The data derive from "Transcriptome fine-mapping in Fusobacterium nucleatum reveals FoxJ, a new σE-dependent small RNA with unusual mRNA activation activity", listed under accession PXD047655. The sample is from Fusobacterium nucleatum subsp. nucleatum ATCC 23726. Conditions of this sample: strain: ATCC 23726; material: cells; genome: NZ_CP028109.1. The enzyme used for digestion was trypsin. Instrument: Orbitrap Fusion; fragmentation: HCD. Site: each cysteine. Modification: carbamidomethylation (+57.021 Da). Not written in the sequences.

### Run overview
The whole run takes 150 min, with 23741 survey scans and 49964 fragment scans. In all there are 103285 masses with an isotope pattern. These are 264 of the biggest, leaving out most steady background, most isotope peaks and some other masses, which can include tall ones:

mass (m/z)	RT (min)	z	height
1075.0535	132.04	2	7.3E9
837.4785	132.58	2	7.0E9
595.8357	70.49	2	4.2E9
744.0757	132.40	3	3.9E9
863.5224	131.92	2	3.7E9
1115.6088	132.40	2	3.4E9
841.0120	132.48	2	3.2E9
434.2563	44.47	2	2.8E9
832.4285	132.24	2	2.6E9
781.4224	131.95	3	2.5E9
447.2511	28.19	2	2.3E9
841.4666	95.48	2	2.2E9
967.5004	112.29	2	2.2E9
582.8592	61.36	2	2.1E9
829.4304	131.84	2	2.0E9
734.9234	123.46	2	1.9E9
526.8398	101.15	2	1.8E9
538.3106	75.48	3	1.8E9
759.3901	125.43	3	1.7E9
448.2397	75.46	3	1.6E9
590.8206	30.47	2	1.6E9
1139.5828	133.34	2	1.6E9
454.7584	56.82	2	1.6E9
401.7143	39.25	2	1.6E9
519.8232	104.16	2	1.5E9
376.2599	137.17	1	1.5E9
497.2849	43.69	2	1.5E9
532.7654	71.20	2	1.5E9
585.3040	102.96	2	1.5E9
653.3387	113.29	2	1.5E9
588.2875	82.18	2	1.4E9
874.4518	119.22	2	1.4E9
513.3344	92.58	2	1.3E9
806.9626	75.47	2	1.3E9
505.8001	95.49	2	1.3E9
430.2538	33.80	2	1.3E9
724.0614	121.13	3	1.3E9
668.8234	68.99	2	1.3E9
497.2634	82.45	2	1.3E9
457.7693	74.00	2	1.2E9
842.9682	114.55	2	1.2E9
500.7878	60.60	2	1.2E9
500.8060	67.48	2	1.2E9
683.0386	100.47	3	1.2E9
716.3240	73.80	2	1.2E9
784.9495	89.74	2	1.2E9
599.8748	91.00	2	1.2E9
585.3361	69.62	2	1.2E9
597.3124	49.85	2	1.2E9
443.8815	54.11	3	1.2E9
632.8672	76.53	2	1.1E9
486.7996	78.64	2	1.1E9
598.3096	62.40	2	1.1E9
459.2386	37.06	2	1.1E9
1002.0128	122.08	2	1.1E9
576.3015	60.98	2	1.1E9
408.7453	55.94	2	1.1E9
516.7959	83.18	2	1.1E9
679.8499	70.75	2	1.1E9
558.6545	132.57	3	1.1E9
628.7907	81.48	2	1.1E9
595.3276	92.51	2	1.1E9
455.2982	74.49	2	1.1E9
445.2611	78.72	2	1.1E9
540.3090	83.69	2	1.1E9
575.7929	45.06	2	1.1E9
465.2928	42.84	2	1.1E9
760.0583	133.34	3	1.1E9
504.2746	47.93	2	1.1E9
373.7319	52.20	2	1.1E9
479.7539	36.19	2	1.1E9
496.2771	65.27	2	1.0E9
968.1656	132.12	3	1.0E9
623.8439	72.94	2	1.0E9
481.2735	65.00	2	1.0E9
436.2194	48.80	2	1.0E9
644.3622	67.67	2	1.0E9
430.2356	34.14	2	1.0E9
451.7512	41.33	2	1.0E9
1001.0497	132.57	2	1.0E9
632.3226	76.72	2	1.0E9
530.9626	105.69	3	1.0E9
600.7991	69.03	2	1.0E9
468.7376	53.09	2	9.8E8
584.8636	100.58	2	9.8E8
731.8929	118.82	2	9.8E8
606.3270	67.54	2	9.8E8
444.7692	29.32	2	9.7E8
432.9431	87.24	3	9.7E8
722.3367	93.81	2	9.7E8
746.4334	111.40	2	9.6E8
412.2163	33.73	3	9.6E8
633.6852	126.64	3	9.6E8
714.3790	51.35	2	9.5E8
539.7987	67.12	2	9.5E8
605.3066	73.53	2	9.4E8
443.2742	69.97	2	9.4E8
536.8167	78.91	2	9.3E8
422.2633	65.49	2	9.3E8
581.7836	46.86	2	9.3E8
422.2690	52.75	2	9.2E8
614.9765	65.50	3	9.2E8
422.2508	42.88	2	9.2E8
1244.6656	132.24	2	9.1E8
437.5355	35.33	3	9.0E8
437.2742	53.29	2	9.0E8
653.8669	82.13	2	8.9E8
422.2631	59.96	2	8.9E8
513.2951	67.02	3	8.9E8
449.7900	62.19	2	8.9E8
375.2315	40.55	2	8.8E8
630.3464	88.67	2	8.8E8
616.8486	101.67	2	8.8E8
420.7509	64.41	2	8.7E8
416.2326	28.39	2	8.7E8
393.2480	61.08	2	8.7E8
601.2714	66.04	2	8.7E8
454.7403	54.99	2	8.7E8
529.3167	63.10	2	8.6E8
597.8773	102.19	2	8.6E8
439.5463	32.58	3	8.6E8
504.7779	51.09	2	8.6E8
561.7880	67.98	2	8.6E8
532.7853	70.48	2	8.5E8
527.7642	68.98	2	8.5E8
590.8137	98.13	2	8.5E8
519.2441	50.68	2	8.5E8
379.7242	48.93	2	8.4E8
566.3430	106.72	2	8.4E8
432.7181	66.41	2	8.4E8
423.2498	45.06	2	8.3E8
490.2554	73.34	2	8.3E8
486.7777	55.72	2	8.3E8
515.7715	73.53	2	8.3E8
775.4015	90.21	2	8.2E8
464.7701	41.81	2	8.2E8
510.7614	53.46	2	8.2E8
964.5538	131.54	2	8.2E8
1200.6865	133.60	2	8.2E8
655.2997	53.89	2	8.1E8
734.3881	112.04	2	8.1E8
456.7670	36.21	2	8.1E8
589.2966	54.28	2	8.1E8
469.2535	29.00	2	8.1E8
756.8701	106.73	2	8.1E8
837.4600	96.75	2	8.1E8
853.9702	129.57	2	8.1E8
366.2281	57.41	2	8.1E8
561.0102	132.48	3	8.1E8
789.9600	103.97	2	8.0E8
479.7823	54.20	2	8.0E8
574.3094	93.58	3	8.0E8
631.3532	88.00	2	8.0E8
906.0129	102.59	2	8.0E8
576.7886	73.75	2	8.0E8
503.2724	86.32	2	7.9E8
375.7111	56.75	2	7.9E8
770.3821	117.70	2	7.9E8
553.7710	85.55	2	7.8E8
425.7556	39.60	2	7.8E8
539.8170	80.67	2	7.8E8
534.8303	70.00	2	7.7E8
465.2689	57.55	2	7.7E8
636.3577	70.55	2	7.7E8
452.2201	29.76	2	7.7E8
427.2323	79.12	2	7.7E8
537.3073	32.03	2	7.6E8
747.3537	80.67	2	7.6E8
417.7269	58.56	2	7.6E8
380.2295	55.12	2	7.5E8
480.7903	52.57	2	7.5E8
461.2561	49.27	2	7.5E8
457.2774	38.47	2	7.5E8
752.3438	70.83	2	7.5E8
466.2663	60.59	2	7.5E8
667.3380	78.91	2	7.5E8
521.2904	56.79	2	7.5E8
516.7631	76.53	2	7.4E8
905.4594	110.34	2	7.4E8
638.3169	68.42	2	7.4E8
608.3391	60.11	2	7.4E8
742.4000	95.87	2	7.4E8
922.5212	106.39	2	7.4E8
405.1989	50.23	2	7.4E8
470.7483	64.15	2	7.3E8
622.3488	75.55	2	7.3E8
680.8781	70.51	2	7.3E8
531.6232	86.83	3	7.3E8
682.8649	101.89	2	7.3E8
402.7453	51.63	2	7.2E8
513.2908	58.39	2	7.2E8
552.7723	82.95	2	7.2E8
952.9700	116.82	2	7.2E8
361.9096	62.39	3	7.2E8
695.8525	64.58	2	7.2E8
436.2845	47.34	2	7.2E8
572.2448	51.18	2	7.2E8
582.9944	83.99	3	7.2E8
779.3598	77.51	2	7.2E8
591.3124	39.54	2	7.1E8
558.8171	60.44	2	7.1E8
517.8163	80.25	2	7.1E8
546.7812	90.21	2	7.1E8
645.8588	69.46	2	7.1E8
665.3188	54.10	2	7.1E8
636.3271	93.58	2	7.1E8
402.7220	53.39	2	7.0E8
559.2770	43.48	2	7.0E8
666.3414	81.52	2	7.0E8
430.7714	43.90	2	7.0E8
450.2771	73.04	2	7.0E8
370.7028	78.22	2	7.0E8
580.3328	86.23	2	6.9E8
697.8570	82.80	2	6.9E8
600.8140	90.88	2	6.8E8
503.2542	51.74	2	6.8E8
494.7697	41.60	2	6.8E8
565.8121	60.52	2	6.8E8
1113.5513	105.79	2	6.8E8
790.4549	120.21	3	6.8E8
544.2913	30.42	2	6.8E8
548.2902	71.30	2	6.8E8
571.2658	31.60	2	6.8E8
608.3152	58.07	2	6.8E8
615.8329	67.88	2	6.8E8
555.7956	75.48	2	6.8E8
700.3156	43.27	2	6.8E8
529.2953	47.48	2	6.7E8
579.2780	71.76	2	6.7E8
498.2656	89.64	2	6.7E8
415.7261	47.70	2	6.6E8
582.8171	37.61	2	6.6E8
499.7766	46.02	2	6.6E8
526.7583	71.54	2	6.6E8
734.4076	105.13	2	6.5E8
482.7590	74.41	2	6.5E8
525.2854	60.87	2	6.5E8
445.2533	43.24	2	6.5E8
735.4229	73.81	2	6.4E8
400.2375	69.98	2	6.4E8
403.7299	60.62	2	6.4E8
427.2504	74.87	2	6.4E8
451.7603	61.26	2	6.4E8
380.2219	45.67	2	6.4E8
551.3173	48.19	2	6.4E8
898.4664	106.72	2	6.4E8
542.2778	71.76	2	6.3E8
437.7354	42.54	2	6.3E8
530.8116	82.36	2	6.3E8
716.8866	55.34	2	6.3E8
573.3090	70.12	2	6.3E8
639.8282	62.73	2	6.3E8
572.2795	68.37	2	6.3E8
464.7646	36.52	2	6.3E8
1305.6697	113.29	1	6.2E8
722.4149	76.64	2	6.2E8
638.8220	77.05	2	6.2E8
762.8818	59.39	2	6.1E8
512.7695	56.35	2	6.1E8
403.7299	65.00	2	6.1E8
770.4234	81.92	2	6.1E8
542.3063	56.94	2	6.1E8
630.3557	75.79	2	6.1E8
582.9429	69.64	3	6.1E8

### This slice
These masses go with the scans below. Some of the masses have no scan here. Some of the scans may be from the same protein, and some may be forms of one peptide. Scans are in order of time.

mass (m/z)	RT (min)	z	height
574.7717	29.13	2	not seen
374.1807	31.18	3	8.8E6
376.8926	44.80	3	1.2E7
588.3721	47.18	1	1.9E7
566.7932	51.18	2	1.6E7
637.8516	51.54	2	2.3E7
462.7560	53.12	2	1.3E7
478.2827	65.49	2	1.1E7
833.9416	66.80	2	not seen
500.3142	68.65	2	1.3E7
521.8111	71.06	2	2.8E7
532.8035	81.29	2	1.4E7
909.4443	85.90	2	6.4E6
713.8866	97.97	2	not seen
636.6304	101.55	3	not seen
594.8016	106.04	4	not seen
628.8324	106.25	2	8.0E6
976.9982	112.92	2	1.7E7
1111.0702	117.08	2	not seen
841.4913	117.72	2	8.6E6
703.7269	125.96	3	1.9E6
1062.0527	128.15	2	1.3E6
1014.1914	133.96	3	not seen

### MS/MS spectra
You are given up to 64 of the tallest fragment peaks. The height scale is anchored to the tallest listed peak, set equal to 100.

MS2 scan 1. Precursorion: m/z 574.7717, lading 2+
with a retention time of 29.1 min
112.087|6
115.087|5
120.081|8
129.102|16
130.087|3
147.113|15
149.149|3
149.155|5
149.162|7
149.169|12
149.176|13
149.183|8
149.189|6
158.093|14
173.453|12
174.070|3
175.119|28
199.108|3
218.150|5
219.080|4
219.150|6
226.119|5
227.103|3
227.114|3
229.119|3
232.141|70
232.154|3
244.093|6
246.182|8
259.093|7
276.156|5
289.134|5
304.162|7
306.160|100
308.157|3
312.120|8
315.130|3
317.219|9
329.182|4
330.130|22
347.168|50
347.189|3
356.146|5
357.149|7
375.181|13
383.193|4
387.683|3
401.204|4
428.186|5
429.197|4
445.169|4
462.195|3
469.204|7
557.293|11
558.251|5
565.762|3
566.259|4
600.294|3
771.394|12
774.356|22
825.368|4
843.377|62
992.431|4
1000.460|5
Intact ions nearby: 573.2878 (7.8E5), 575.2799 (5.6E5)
Sequences that fit:
#1 MSRPQQDMR [0.95]
From: Septum site-determining protein MinC (HMPREF0397_0240, D5RAK5)
Explained peaks:
- 175.119: y1 +R
- 306.160: y2 +M
- 774.356: y6
- 387.683: y6^2+
- 219.080: b2 +MS
- 375.181: b3 +R
- 600.294: b5 +PQ
- 843.377: b7 +QD
- 158.093: y1-NH3
- 289.134: y2-NH3
- 1000.460: y8-NH3
- 825.368: b7-H2O
- 347.189: a3
- 565.762: parent-H2O^2+
- 566.259: parent-NH3^2+
- 469.204: PQQD internal
- 112.087: imm R-NH3

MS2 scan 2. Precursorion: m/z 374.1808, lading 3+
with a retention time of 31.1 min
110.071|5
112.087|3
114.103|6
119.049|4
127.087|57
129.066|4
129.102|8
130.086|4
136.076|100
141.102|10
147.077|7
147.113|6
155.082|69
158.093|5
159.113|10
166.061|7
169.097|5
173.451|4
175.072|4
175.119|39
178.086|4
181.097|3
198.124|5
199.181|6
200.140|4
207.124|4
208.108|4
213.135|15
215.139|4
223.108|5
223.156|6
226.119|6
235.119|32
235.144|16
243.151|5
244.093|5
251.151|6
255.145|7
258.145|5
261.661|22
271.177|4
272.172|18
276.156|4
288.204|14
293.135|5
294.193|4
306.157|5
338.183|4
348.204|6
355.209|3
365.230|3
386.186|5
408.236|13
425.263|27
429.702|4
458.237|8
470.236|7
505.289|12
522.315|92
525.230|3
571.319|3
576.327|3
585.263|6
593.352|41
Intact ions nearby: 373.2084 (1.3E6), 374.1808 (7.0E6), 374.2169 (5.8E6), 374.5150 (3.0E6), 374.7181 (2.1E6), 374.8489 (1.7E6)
Sequences that fit: no peptide assigned

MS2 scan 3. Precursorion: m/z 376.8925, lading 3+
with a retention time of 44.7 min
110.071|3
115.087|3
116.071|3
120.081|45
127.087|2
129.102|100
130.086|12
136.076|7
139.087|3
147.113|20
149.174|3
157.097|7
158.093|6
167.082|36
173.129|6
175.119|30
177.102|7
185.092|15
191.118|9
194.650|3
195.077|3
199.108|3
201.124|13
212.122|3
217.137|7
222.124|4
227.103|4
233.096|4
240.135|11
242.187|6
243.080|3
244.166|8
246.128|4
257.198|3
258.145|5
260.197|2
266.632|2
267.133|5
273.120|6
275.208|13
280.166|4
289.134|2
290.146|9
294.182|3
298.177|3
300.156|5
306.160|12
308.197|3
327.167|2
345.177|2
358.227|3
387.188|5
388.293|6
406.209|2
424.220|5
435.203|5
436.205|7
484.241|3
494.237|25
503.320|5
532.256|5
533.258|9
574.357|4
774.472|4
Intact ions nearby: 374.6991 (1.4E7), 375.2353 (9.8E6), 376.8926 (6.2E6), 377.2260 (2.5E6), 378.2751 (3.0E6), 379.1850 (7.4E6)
Sequences that fit:
#1 EKPSLADLKK [0.99]
From: TonB family domain protein (tonB2, D5RCU5)
Explained peaks:
- 147.113: y1 +K
- 275.208: y2 +K
- 388.293: y3 +L
- 194.650: y3^2+
- 503.320: y4 +D
- 574.357: y5 +A
- 774.472: y7 +SL
- 258.145: b2 +EK
- 129.102: y1-H2O
- 130.086: y1-NH3
- 257.198: y2-H2O
- 240.135: b2-H2O
- 424.220: b4-H2O

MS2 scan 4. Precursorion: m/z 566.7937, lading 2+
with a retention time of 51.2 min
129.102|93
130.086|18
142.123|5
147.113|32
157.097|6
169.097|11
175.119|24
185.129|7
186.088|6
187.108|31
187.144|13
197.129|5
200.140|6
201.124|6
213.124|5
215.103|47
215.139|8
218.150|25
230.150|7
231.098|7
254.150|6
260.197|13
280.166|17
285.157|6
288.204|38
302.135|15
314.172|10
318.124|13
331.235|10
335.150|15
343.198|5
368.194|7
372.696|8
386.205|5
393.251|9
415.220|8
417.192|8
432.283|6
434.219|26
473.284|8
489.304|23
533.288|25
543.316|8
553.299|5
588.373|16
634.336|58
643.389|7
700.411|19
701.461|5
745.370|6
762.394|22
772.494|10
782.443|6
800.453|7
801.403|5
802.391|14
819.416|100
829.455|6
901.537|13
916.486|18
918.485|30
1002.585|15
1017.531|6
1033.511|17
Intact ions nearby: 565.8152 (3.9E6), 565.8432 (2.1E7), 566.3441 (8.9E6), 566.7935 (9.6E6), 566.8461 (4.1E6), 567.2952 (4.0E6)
Sequences that fit:
#1 VDVGQTVVCR [0.99]
From: Septum site-determining protein MinC (HMPREF0397_0240, D5RAK5)
Explained peaks:
- 175.119: y1 +R
- 335.150: y2 +C
- 434.219: y3 +V
- 533.288: y4 +V
- 634.336: y5 +T
- 762.394: y6 +Q
- 819.416: y7 +G
- 918.485: y8 +V
- 1033.511: y9 +D
- 215.103: b2 +VD
- 314.172: b3 +V
- 318.124: y2-NH3
- 417.192: y3-NH3
- 745.370: y6-NH3
- 372.696: y6-H2O^2+
- 801.403: y7-H2O
- 802.391: y7-NH3
- 187.108: a2
- 129.102: VG-CO internal
- 157.097: VG internal
- 186.088: GQ internal
- 201.124: TV internal
- 285.157: VGQ internal
- 386.205: VGQT internal

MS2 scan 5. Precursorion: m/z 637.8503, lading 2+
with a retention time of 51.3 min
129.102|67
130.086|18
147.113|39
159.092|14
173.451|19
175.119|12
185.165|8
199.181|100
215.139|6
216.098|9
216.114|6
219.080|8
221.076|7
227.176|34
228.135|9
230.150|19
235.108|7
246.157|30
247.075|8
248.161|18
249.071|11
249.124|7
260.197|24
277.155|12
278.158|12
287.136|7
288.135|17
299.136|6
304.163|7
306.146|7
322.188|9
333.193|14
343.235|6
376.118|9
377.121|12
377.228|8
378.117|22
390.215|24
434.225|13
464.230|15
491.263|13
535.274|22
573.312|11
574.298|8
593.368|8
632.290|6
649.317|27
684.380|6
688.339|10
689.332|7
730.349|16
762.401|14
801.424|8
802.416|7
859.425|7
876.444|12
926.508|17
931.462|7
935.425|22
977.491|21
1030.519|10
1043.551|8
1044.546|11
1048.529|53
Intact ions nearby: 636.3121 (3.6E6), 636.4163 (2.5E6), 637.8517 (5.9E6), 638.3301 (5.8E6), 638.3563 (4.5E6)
Sequences that fit:
#1 IIATNLNTGETK [0.99]
From: Phospholipase, patatin family (HMPREF0397_1968, D5RFI3)
Explained peaks:
- 147.113: y1 +K
- 248.161: y2 +T
- 434.225: y4 +GE
- 535.274: y5 +T
- 649.317: y6 +N
- 762.401: y7 +L
- 876.444: y8 +N
- 977.491: y9 +T
- 1048.529: y10 +A
- 227.176: b2 +II
- 129.102: y1-H2O
- 130.086: y1-NH3
- 230.150: y2-H2O
- 632.290: y6-NH3
- 859.425: y8-NH3
- 1030.519: y10-H2O
- 199.181: a2
- 216.098: TN internal
- 228.135: NL internal
- 287.136: ATN internal

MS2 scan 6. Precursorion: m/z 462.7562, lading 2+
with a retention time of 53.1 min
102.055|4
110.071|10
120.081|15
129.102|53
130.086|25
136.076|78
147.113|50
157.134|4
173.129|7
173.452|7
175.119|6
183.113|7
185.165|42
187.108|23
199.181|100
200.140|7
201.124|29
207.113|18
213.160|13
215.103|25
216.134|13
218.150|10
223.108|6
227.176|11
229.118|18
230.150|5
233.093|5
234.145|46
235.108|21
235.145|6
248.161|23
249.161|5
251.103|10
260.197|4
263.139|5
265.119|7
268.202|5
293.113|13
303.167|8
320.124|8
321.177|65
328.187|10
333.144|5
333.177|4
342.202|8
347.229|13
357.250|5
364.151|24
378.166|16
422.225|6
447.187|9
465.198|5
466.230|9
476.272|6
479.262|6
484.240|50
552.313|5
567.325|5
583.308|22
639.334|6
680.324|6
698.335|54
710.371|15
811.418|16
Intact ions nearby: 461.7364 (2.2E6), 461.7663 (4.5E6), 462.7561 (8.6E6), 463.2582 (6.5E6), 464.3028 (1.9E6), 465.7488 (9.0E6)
Sequences that fit:
#1 IIDVYSSK [0.99]
From: Phospholipase, patatin family (HMPREF0397_1968, D5RFI3)
Explained peaks:
- 147.113: y1 +K
- 234.145: y2 +S
- 321.177: y3 +S
- 484.240: y4 +Y
- 583.308: y5 +V
- 698.335: y6 +D
- 811.418: y7 +I
- 227.176: b2 +II
- 342.202: b3 +D
- 129.102: y1-H2O
- 130.086: y1-NH3
- 216.134: y2-H2O
- 303.167: y3-H2O
- 466.230: y4-H2O
- 680.324: y6-H2O
- 199.181: a2
- 187.108: DV-CO internal
- 201.124: ID-CO internal
- 215.103: DV internal
- 223.108: YS-CO internal
- 229.118: ID internal
- 233.093: YS-H2O internal
- 235.145: VY-CO internal
- 251.103: YS internal
- 263.139: VY internal
- 328.187: IDV internal
- 378.166: DVY internal
- 465.198: DVYS internal
- 136.076: imm Y
Further peaks fit a co-eluting peptide: VLAYEVTK/2 at m/z 461.77, with b2 213.160, y2 248.161, y3 347.229, y4 476.272, y5 639.334, y6 710.371

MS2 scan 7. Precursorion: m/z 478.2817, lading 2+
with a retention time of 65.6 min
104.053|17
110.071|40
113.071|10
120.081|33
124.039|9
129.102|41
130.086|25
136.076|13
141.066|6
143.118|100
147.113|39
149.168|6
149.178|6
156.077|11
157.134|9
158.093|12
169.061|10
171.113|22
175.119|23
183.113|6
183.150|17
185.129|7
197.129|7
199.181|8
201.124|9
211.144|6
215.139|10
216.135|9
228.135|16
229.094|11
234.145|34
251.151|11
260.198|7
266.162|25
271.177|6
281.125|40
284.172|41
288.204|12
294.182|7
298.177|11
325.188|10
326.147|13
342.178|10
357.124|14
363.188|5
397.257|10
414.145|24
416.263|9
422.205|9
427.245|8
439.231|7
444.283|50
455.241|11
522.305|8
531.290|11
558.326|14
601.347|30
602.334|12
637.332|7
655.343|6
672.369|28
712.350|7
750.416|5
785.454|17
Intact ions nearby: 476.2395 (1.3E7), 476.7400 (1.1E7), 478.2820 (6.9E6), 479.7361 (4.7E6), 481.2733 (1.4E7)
Sequences that fit:
#1 GLLNNPISK [0.99]
From: Phospholipase, patatin family (HMPREF0397_1968, D5RFI3)
Explained peaks:
- 147.113: y1 +K
- 234.145: y2 +S
- 444.283: y4 +PI
- 558.326: y5 +N
- 672.369: y6 +N
- 785.454: y7 +L
- 171.113: b2 +GL
- 129.102: y1-H2O
- 130.086: y1-NH3
- 216.135: y2-H2O
- 655.343: y6-NH3
- 143.118: a2
- 298.177: PIS internal
- 325.188: NPI internal
- 326.147: NNP internal
- 342.178: LNN internal
- 439.231: LNNP internal

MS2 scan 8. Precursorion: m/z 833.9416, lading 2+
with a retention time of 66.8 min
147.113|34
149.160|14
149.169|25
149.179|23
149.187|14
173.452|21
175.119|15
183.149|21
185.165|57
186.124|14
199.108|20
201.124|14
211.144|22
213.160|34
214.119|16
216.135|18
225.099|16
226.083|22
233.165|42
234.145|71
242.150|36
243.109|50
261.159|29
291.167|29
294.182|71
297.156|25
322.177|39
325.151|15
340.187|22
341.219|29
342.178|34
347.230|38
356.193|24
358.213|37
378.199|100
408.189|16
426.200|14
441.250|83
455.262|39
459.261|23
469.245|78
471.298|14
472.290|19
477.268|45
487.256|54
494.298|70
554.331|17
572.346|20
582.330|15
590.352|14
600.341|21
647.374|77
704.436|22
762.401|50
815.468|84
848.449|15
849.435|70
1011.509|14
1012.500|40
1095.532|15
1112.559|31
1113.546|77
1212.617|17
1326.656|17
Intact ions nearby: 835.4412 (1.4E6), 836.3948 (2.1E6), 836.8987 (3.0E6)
Sequences that fit:
#1 VLQNVTYSN(deam)GLVSGSK [0.99]
From: TonB family domain protein (tonB2, D5RCU5)
Explained peaks:
- 147.113: y1 +K
- 234.145: y2 +S
- 291.167: y3 +G
- 378.199: y4 +S
- 477.268: y5 +V
- 590.352: y6 +L
- 647.374: y7 +G
- 762.401: y8 +N(deam)
- 849.435: y9 +S
- 1012.500: y10 +Y
- 1113.546: y11 +T
- 1212.617: y12 +V
- 1326.656: y13 +N
- 213.160: b2 +VL
- 341.219: b3 +Q
- 455.262: b4 +N
- 554.331: b5 +V
- 216.135: y2-H2O
- 459.261: y5-H2O
- 572.346: y6-H2O
- 1095.532: y11-H2O
- 185.165: a2
- 186.124: NV-CO internal
- 201.124: VT internal
- 214.119: NV internal
- 242.150: LQ internal
- 243.109: QN internal
- 342.178: QNV internal
- 356.193: LQN internal

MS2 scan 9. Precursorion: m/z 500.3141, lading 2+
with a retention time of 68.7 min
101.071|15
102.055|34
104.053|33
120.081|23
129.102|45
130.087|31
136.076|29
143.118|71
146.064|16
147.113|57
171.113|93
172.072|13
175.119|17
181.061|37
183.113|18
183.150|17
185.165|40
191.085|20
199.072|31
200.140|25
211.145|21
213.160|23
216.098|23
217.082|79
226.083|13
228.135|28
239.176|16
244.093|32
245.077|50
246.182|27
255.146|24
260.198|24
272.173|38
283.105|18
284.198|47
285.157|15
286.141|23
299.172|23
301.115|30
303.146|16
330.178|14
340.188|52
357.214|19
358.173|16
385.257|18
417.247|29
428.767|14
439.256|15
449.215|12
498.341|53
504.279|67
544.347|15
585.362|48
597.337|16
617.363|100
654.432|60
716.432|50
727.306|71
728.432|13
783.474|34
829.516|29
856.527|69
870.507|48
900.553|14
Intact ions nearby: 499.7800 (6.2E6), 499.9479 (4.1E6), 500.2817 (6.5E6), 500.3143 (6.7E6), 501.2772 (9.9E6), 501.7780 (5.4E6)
Sequences that fit:
#1 VALVLSGGGVK [0.99]
From: Phospholipase, patatin family (HMPREF0397_1968, D5RFI3)
Explained peaks:
- 147.113: y1 +K
- 246.182: y2 +V
- 417.247: y5 +GGG
- 504.279: y6 +S
- 617.363: y7 +L
- 716.432: y8 +V
- 829.516: y9 +L
- 900.553: y10 +A
- 171.113: b2 +VA
- 284.198: b3 +L
- 129.102: y1-H2O
- 130.087: y1-NH3
- 143.118: a2
- 172.072: GGG internal
- 357.214: VLSG internal
Further peaks fit a co-eluting peptide: MSEGVLIPR/2 at m/z 501.28, with y1 175.119, y2 272.173, y3 385.257, y4 498.341, y6 654.432, y7 783.474, y8 870.507

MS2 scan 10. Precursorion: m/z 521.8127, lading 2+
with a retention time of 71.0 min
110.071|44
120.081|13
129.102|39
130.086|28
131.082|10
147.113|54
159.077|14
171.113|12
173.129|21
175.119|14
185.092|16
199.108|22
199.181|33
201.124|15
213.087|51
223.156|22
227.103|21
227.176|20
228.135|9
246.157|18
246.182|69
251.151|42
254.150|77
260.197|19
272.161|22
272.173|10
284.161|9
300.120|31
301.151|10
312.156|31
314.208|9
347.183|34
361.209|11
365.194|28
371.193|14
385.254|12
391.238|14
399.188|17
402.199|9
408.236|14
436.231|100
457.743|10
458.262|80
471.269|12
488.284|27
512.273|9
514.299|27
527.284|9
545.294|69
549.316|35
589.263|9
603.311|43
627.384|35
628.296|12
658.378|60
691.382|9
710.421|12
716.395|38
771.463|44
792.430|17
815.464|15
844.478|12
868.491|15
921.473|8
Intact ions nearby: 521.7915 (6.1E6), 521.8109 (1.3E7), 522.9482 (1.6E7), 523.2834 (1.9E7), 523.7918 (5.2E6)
Sequences that fit:
#1 ASILISPDVK [0.99]
From: Phospholipase, patatin family (HMPREF0397_1968, D5RFI3)
Explained peaks:
- 147.113: y1 +K
- 246.182: y2 +V
- 361.209: y3 +D
- 458.262: y4 +P
- 545.294: y5 +S
- 658.378: y6 +I
- 771.463: y7 +L
- 159.077: b2 +AS
- 272.161: b3 +I
- 129.102: y1-H2O
- 130.086: y1-NH3
- 527.284: y5-H2O
- 254.150: b3-H2O
- 131.082: a2
- 300.120: SPD internal
- 312.156: PDV internal
- 314.208: SIL internal
- 399.188: SPDV internal

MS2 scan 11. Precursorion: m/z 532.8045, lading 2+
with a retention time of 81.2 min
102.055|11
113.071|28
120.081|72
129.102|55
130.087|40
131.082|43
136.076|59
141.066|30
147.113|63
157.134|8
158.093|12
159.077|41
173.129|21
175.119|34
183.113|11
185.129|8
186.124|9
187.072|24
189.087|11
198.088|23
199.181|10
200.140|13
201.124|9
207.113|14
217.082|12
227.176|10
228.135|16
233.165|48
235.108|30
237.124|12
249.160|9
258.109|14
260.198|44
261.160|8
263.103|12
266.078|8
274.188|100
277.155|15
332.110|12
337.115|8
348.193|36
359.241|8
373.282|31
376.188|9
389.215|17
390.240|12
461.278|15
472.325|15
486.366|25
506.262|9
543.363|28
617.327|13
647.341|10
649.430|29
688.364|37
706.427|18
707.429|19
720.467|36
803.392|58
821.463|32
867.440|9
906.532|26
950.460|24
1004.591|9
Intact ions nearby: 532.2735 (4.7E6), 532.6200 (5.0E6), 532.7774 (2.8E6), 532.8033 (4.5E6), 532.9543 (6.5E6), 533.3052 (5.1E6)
Sequences that fit:
#1 GTGEAYLLLK [0.99]
From: Phospholipase, patatin family (HMPREF0397_1968, D5RFI3)
Explained peaks:
- 147.113: y1 +K
- 260.198: y2 +L
- 373.282: y3 +L
- 486.366: y4 +L
- 649.430: y5 +Y
- 720.467: y6 +A
- 906.532: y8 +GE
- 159.077: b2 +GT
- 129.102: y1-H2O
- 130.087: y1-NH3
- 141.066: b2-H2O
- 198.088: b3-H2O
- 131.082: a2
- 258.109: GEA internal
- 348.193: AYL internal
- 390.240: YLL internal
- 461.278: AYLL internal
- 102.055: imm E
- 136.076: imm Y

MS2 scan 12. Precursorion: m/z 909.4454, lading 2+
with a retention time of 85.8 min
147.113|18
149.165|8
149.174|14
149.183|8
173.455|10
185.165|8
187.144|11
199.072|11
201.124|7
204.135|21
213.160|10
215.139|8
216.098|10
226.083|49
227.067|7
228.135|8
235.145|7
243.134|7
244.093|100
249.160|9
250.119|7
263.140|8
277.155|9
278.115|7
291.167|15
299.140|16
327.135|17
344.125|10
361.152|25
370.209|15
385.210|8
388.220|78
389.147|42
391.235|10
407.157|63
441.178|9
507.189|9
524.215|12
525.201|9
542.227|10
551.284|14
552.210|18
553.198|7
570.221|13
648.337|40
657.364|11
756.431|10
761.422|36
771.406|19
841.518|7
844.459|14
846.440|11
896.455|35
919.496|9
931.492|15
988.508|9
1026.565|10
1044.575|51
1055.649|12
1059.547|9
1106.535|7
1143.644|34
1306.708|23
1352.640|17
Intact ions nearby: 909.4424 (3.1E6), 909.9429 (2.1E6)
Sequences that fit: no reliable match

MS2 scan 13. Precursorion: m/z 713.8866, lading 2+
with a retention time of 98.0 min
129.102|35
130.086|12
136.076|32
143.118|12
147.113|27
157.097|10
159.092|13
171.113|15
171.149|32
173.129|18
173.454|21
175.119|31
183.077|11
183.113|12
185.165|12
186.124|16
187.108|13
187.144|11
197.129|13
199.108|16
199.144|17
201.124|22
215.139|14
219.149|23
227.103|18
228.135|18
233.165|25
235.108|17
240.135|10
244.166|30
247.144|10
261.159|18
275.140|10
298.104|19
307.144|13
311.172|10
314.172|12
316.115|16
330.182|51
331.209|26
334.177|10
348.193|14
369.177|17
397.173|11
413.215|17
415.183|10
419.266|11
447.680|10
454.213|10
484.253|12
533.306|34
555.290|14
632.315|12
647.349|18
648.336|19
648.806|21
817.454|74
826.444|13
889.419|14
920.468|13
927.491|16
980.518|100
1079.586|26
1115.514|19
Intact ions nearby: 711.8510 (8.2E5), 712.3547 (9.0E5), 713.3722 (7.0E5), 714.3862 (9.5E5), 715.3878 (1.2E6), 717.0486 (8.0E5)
Sequences that fit:
#1 LSFVYGLNSASLR [0.99]
From: Phospholipase, patatin family (HMPREF0397_1968, D5RFI3)
Explained peaks:
- 175.119: y1 +R
- 533.306: y5
- 647.349: y6 +N
- 817.454: y8 +GL
- 980.518: y9 +Y
- 1079.586: y10 +V
- 201.124: b2 +LS
- 348.193: b3 +F
- 648.336: y12-H2O^2+
- 183.113: b2-H2O
- 330.182: b3-H2O
- 173.129: a2
- 334.177: SFV internal
- 136.076: imm Y

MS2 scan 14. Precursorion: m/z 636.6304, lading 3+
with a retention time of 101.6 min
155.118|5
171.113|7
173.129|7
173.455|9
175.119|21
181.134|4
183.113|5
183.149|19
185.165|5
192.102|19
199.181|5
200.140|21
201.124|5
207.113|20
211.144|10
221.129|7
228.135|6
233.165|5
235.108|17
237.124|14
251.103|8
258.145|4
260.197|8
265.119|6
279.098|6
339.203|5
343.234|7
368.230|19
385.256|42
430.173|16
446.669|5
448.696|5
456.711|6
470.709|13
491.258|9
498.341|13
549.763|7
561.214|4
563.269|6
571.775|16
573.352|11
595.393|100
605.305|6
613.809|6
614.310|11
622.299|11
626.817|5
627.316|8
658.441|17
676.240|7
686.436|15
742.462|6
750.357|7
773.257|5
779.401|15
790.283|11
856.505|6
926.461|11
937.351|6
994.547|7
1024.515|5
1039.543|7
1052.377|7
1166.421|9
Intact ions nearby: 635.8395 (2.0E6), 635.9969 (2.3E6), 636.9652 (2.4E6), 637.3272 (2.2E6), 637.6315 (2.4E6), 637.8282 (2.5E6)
Sequences that fit:
#1 YEHMDNFDNFPIPLR [0.99]
From: Phospholipase, patatin family (HMPREF0397_1968, D5RFI3)
Explained peaks:
- 175.119: y1 +R
- 385.256: y3 +PL
- 498.341: y4 +I
- 595.393: y5 +P
- 742.462: y6 +F
- 856.505: y7 +N
- 430.173: b3 +YEH
- 561.214: b4 +M
- 676.240: b5 +D
- 790.283: b6 +N
- 937.351: b7 +F
- 1052.377: b8 +D
- 1166.421: b9 +N
- 368.230: y3-NH3
- 773.257: b6-NH3
- 265.119: a2

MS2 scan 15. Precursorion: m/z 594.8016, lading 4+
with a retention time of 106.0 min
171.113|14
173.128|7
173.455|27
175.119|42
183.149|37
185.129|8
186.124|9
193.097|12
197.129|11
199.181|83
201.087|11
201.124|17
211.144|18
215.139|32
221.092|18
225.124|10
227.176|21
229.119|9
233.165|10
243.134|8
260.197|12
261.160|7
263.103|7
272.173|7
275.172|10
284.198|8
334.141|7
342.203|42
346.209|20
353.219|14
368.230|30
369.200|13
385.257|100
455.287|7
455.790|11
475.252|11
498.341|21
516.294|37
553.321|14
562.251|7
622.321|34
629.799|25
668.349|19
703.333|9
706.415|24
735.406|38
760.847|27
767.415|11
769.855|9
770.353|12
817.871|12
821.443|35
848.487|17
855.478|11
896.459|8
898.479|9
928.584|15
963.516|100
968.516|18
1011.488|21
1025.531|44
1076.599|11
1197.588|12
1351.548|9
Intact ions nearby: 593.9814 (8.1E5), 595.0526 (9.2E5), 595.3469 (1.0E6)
Against scan 14, this peptide measures about 468.31 Da heavier. The peaks in common include that scan's y1, y3 and y4. Moved by the same mass: scan 14's b3 to 898.479 (b8 here).
Sequences that fit:
#1 GLLGKYEHMDNFDNFPIPLR [0.99]
From: Phospholipase, patatin family (HMPREF0397_1968, D5RFI3)
Explained peaks:
- 175.119: y1 +R
- 385.257: y3 +PL
- 498.341: y4 +I
- 171.113: b2 +GL
- 284.198: b3 +L
- 898.479: b8
- 629.799: b11^2+ +MDN
- 703.333: b12^2+ +F
- 760.847: b13^2+ +D
- 817.871: b14^2+ +N
- 368.230: y3-NH3

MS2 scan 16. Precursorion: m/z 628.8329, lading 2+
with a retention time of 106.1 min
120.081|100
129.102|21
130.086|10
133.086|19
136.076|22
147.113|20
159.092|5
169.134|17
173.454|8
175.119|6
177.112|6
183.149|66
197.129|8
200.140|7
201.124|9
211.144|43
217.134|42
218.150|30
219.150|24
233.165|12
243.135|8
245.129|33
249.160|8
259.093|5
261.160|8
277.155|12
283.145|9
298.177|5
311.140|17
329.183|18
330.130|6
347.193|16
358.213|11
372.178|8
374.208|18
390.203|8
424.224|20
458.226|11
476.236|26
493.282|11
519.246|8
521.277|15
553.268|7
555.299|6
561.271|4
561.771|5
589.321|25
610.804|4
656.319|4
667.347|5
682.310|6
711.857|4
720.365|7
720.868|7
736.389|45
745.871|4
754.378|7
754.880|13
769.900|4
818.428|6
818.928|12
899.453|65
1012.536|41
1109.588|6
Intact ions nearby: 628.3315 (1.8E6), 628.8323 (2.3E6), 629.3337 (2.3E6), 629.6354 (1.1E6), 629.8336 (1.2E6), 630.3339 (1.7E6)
Sequences that fit:
#1 FPLYFIEEAK [0.99]
From: Septum site-determining protein MinC (HMPREF0397_0240, D5RAK5)
Explained peaks:
- 147.113: y1 +K
- 218.150: y2 +A
- 347.193: y3 +E
- 476.236: y4 +E
- 589.321: y5 +I
- 736.389: y6 +F
- 899.453: y7 +Y
- 1012.536: y8 +L
- 1109.588: y9 +P
- 555.299: y9^2+
- 245.129: b2 +FP
- 358.213: b3 +L
- 521.277: b4 +Y
- 129.102: y1-H2O
- 130.086: y1-NH3
- 200.140: y2-H2O
- 201.124: y2-NH3
- 329.183: y3-H2O
- 458.226: y4-H2O
- 217.134: a2
- 493.282: a4
- 183.149: PL-CO internal
- 211.144: PL internal
- 233.165: FI-CO internal
- 243.135: IE internal
- 249.160: LY-CO internal
- 259.093: EE internal
- 261.160: FI internal
- 277.155: LY internal
- 283.145: YF-CO internal
- 311.140: YF internal
- 330.130: EEA internal
- 372.178: IEE internal
- 374.208: PLY internal
- 390.203: FIE internal
- 424.224: LYF internal
- 519.246: FIEE internal
- 553.268: YFIE internal
- 120.081: imm F
- 136.076: imm Y

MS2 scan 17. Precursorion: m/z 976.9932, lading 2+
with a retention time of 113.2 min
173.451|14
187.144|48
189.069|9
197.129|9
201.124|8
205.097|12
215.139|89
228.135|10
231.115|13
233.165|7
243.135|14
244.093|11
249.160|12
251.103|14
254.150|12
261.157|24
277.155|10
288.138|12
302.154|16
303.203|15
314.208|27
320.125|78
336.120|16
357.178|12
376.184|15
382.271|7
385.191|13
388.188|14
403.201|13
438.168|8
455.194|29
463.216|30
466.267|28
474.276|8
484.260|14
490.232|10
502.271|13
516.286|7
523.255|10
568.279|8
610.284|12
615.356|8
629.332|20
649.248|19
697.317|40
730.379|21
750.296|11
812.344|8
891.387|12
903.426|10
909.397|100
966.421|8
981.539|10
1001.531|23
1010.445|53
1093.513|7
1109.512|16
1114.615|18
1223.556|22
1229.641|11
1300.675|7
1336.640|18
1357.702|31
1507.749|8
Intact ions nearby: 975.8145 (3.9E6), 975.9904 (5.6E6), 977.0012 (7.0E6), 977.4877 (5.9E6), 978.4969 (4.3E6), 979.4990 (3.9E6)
Sequences that fit:
#1 FGDYLGADLGTLTYYGVK [0.90]
From: Phospholipase, patatin family (HMPREF0397_1968, D5RFI3)
Explained peaks:
- 303.203: y3 +GVK
- 466.267: y4 +Y
- 629.332: y5 +Y
- 730.379: y6 +T
- 1001.531: y9 +GTL
- 1114.615: y10 +L
- 1229.641: y11 +D
- 1300.675: y12 +A
- 1357.702: y13 +G
- 205.097: b2 +FG
- 320.125: b3 +D
- 244.093: GAD internal
- 336.120: GDY internal
- 357.178: LGAD internal

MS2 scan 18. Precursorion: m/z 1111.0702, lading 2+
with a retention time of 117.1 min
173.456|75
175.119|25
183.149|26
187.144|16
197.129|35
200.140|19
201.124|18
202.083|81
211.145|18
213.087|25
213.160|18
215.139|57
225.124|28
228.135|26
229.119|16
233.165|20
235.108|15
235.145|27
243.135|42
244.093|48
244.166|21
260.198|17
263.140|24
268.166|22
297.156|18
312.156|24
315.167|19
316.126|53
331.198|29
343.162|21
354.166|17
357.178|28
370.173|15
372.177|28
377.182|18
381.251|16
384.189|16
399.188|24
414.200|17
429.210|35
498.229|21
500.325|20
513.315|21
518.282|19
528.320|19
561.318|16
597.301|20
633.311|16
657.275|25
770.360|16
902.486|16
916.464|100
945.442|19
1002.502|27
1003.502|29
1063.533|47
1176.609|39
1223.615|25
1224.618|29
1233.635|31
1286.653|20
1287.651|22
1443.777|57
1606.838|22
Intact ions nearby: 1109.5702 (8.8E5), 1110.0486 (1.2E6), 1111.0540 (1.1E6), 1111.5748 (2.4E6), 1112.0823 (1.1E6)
Sequences that fit:
#1 NSNISVYPIGLFPSVDEEIK [0.99]
From: Septum site-determining protein MinC (HMPREF0397_0240, D5RAK5)
Explained peaks:
- 260.198: y2 +IK
- 518.282: y4 +EE
- 633.311: y5 +D
- 916.464: y8 +PSV
- 1063.533: y9 +F
- 1176.609: y10 +L
- 1233.635: y11 +G
- 1443.777: y13 +PI
- 1606.838: y14 +Y
- 202.083: b2 +NS
- 316.126: b3 +N
- 429.210: b4 +I
- 498.229: b5-H2O
- 597.301: b6-H2O
- 268.166: PIG internal
- 297.156: SNI-H2O internal
- 315.167: SNI internal
- 354.166: EEI-H2O internal
- 372.177: EEI internal
- 381.251: PIGL internal
- 399.188: PSVD internal
- 528.320: PIGLF internal
- 657.275: PSVDEE internal

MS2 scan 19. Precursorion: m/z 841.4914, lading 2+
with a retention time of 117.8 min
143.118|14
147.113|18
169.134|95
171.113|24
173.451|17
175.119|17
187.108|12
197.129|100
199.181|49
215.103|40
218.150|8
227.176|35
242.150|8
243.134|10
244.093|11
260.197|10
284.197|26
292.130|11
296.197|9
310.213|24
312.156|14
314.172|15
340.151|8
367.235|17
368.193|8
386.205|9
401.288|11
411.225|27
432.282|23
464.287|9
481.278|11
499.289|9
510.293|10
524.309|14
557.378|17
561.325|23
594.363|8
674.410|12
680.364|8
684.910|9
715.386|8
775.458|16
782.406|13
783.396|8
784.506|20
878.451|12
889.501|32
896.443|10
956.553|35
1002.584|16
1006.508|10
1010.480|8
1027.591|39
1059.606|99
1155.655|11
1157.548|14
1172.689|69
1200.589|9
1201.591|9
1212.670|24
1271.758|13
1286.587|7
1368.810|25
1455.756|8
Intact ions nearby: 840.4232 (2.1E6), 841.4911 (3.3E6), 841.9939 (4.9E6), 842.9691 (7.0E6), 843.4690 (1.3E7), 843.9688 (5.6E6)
Sequences that fit:
#1 VDVPVIGLNTIETAIK [0.99]
From: Septum site-determining protein MinC (HMPREF0397_0240, D5RAK5)
Explained peaks:
- 147.113: y1 +K
- 260.197: y2 +I
- 432.282: y4 +TA
- 561.325: y5 +E
- 674.410: y6 +I
- 775.458: y7 +T
- 889.501: y8 +N
- 1002.584: y9 +L
- 1059.606: y10 +G
- 1172.689: y11 +I
- 1271.758: y12 +V
- 1368.810: y13 +P
- 684.910: y13^2+
- 215.103: b2 +VD
- 314.172: b3 +V
- 411.225: b4 +P
- 510.293: b5 +V
- 1155.655: y11-NH3
- 187.108: a2
- 284.197: IGL internal
- 296.197: VPV internal
- 310.213: PVI internal
- 312.156: DVP internal
- 367.235: PVIG internal
- 386.205: GLNT internal
- 594.363: PVIGLN internal
Further peaks fit a co-eluting peptide: ILLQQAFDEMMGHQYANVQQR/3 at m/z 840.75, with y1 175.119, b2 227.176, y6 715.386, y7 878.451, y8 1006.508, y10 1200.589

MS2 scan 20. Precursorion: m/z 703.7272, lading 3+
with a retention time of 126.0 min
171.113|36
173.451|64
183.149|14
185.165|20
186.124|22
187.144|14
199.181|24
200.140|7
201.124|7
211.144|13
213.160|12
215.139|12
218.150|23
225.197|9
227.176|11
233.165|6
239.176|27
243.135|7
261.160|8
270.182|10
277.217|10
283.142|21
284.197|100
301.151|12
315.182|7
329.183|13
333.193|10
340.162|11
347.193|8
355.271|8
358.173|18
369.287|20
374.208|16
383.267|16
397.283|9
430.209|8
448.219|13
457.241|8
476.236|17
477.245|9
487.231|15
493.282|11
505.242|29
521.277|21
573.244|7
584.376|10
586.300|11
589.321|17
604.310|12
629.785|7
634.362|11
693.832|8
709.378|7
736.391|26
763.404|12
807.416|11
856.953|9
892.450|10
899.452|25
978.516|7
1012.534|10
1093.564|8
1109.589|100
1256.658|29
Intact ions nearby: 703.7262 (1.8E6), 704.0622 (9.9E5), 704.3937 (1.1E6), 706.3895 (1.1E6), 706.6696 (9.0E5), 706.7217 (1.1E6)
Relative to scan 16, this peptide measures about 852.51 Da heavier. The peaks in common include that scan's y2, y3, y4, y5, y6, y7, y8 and y9.
Sequences that fit:
#1 IGLIVGN(deam)GKFPLYFIEEAK [0.95]
From: Septum site-determining protein MinC (HMPREF0397_0240, D5RAK5)
Explained peaks:
- 218.150: y2 +AK
- 347.193: y3 +E
- 476.236: y4 +E
- 589.321: y5 +I
- 736.391: y6 +F
- 899.452: y7 +Y
- 1012.534: y8 +L
- 1109.589: y9 +P
- 1256.658: y10 +F
- 807.416: y14^2+
- 856.953: y15^2+ +V
- 171.113: b2 +IG
- 284.197: b3 +L
- 397.283: b4 +I
- 200.140: y2-H2O
- 201.124: y2-NH3
- 329.183: y3-H2O
- 369.287: a4
- 183.149: PL-CO internal
- 185.165: IV-CO internal
- 186.124: GK internal
- 199.181: LI-CO internal
- 211.144: PL internal
- 213.160: IV internal
- 215.139: IE-CO internal
- 227.176: LI internal
- 233.165: FI-CO internal
- 243.135: IE internal
- 261.160: FI internal
- 270.182: IVG internal
- 301.151: N(deam)GK internal
- 333.193: GKF internal
- 358.173: GN(deam)GK internal
- 374.208: PLY internal
- 383.267: GLIV internal
- 448.219: N(deam)GKF internal
- 521.277: FPLY internal
- 634.362: PLYFI internal
- 763.404: PLYFIE internal

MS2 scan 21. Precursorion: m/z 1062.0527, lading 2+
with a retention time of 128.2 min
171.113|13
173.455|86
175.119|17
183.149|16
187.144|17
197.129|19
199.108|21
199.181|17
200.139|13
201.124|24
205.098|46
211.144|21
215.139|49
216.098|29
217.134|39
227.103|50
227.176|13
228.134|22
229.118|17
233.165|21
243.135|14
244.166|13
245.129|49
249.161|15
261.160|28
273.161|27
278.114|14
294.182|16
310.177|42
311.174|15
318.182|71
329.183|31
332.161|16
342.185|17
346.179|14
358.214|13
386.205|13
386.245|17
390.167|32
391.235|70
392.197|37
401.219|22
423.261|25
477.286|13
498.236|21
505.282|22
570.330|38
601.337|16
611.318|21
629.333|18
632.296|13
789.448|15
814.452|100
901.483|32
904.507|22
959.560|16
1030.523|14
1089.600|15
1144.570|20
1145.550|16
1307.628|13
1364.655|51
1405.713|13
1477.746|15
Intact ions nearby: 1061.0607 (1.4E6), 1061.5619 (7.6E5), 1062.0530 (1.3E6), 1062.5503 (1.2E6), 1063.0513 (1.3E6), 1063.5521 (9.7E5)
Sequences that fit:
#1 FGILTNIGYNESPFFLYK [0.90]
From: Phospholipase, patatin family (HMPREF0397_1968, D5RFI3)
Explained peaks:
- 310.177: y2 +YK
- 423.261: y3 +L
- 570.330: y4 +F
- 814.452: y6 +PF
- 901.483: y7 +S
- 1030.523: y8 +E
- 1144.570: y9 +N
- 1307.628: y10 +Y
- 1364.655: y11 +G
- 1477.746: y12 +I
- 205.098: b2 +FG
- 318.182: b3 +I
- 629.333: b6-NH3
- 311.174: LTN-H2O internal
- 329.183: LTN internal
- 332.161: SPF internal
- 386.205: TNIG internal
- 392.197: PFF internal
- 505.282: PFFL internal

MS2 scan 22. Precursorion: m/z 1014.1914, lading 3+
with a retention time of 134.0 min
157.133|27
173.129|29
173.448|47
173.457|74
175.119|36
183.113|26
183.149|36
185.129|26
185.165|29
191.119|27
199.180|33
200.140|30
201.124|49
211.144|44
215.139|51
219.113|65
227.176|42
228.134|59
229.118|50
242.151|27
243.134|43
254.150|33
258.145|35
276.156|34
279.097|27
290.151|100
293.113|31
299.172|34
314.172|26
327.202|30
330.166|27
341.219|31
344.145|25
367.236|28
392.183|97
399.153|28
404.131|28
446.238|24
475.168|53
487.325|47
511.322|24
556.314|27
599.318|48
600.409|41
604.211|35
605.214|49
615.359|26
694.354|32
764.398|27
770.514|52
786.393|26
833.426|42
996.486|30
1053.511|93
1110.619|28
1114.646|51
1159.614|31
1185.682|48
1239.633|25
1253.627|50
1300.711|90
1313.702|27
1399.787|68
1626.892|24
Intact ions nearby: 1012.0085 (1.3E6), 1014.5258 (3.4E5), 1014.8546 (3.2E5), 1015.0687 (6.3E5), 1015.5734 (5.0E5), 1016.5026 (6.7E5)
Sequences that fit:
#1 IDYITGTSIGAFIGTLYSIGYTVDEIEK picked at isotope +1 [0.90]
From: Phospholipase, patatin family (HMPREF0397_1968, D5RFI3)
Explained peaks:
- 276.156: y2 +EK
- 833.426: y7
- 996.486: y8 +Y
- 1053.511: y9 +G
- 1253.627: y11 +SI
- 229.118: b2 +ID
- 392.183: b3 +Y
- 1239.633: b12
- 258.145: y2-H2O
- 201.124: a2

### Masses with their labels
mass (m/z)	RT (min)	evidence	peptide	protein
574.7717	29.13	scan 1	MSRPQQDMR	Septum site-determining protein MinC (D5RAK5)
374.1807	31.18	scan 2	unlabelled	-
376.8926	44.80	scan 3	EKPSLADLKK	tonB2
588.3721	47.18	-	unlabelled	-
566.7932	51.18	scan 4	VDVGQTVVCR	Septum site-determining protein MinC (D5RAK5)
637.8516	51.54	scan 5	IIATNLNTGETK	Phospholipase, patatin family (D5RFI3)
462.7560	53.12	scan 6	IIDVYSSK	Phospholipase, patatin family (D5RFI3)
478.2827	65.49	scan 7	GLLNNPISK	Phospholipase, patatin family (D5RFI3)
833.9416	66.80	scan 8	VLQNVTYSN(deam)GLVSGSK	tonB2
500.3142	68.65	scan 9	VALVLSGGGVK	Phospholipase, patatin family (D5RFI3)
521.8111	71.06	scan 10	ASILISPDVK	Phospholipase, patatin family (D5RFI3)
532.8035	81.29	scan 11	GTGEAYLLLK	Phospholipase, patatin family (D5RFI3)
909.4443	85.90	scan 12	unlabelled	-
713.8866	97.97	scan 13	LSFVYGLNSASLR	Phospholipase, patatin family (D5RFI3)
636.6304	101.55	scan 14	YEHMDNFDNFPIPLR	Phospholipase, patatin family (D5RFI3)
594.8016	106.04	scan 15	GLLGKYEHMDNFDNFPIPLR	Phospholipase, patatin family (D5RFI3)
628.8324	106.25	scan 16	FPLYFIEEAK	Septum site-determining protein MinC (D5RAK5)
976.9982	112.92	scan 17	FGDYLGADLGTLTYYGVK	Phospholipase, patatin family (D5RFI3)
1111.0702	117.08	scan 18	NSNISVYPIGLFPSVDEEIK	Septum site-determining protein MinC (D5RAK5)
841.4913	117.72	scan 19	VDVPVIGLNTIETAIK	Septum site-determining protein MinC (D5RAK5)
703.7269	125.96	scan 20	IGLIVGN(deam)GKFPLYFIEEAK	Septum site-determining protein MinC (D5RAK5)
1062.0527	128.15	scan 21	FGILTNIGYNESPFFLYK	Phospholipase, patatin family (D5RFI3)
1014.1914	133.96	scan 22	IDYITGTSIGAFIGTLYSIGYTVDEIEK picked at isotope +1	Phospholipase, patatin family (D5RFI3)

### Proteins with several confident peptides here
- Scans 1, 4, 16, 18, 19 and 20: 6 peptides of Septum site-determining protein MinC (HMPREF0397_0240, D5RAK5). These scans cover residues 4-42, 164-173 and 206-230 of its 267 residues.
- Scans 3 and 8: 2 peptides of TonB family domain protein (tonB2, D5RCU5). These scans cover residues 118-127 and 156-171 of its 266 residues.
- Scans 5, 6, 7, 9, 10, 11, 13, 14, 15, 17, 21 and 22: 12 peptides of Phospholipase, patatin family (HMPREF0397_1968, D5RFI3). These scans cover residues 63-73, 91-118, 169-210, 303-312, 388-396, 403-410, 472-489, 492-509 and 625-637 of its 760 residues.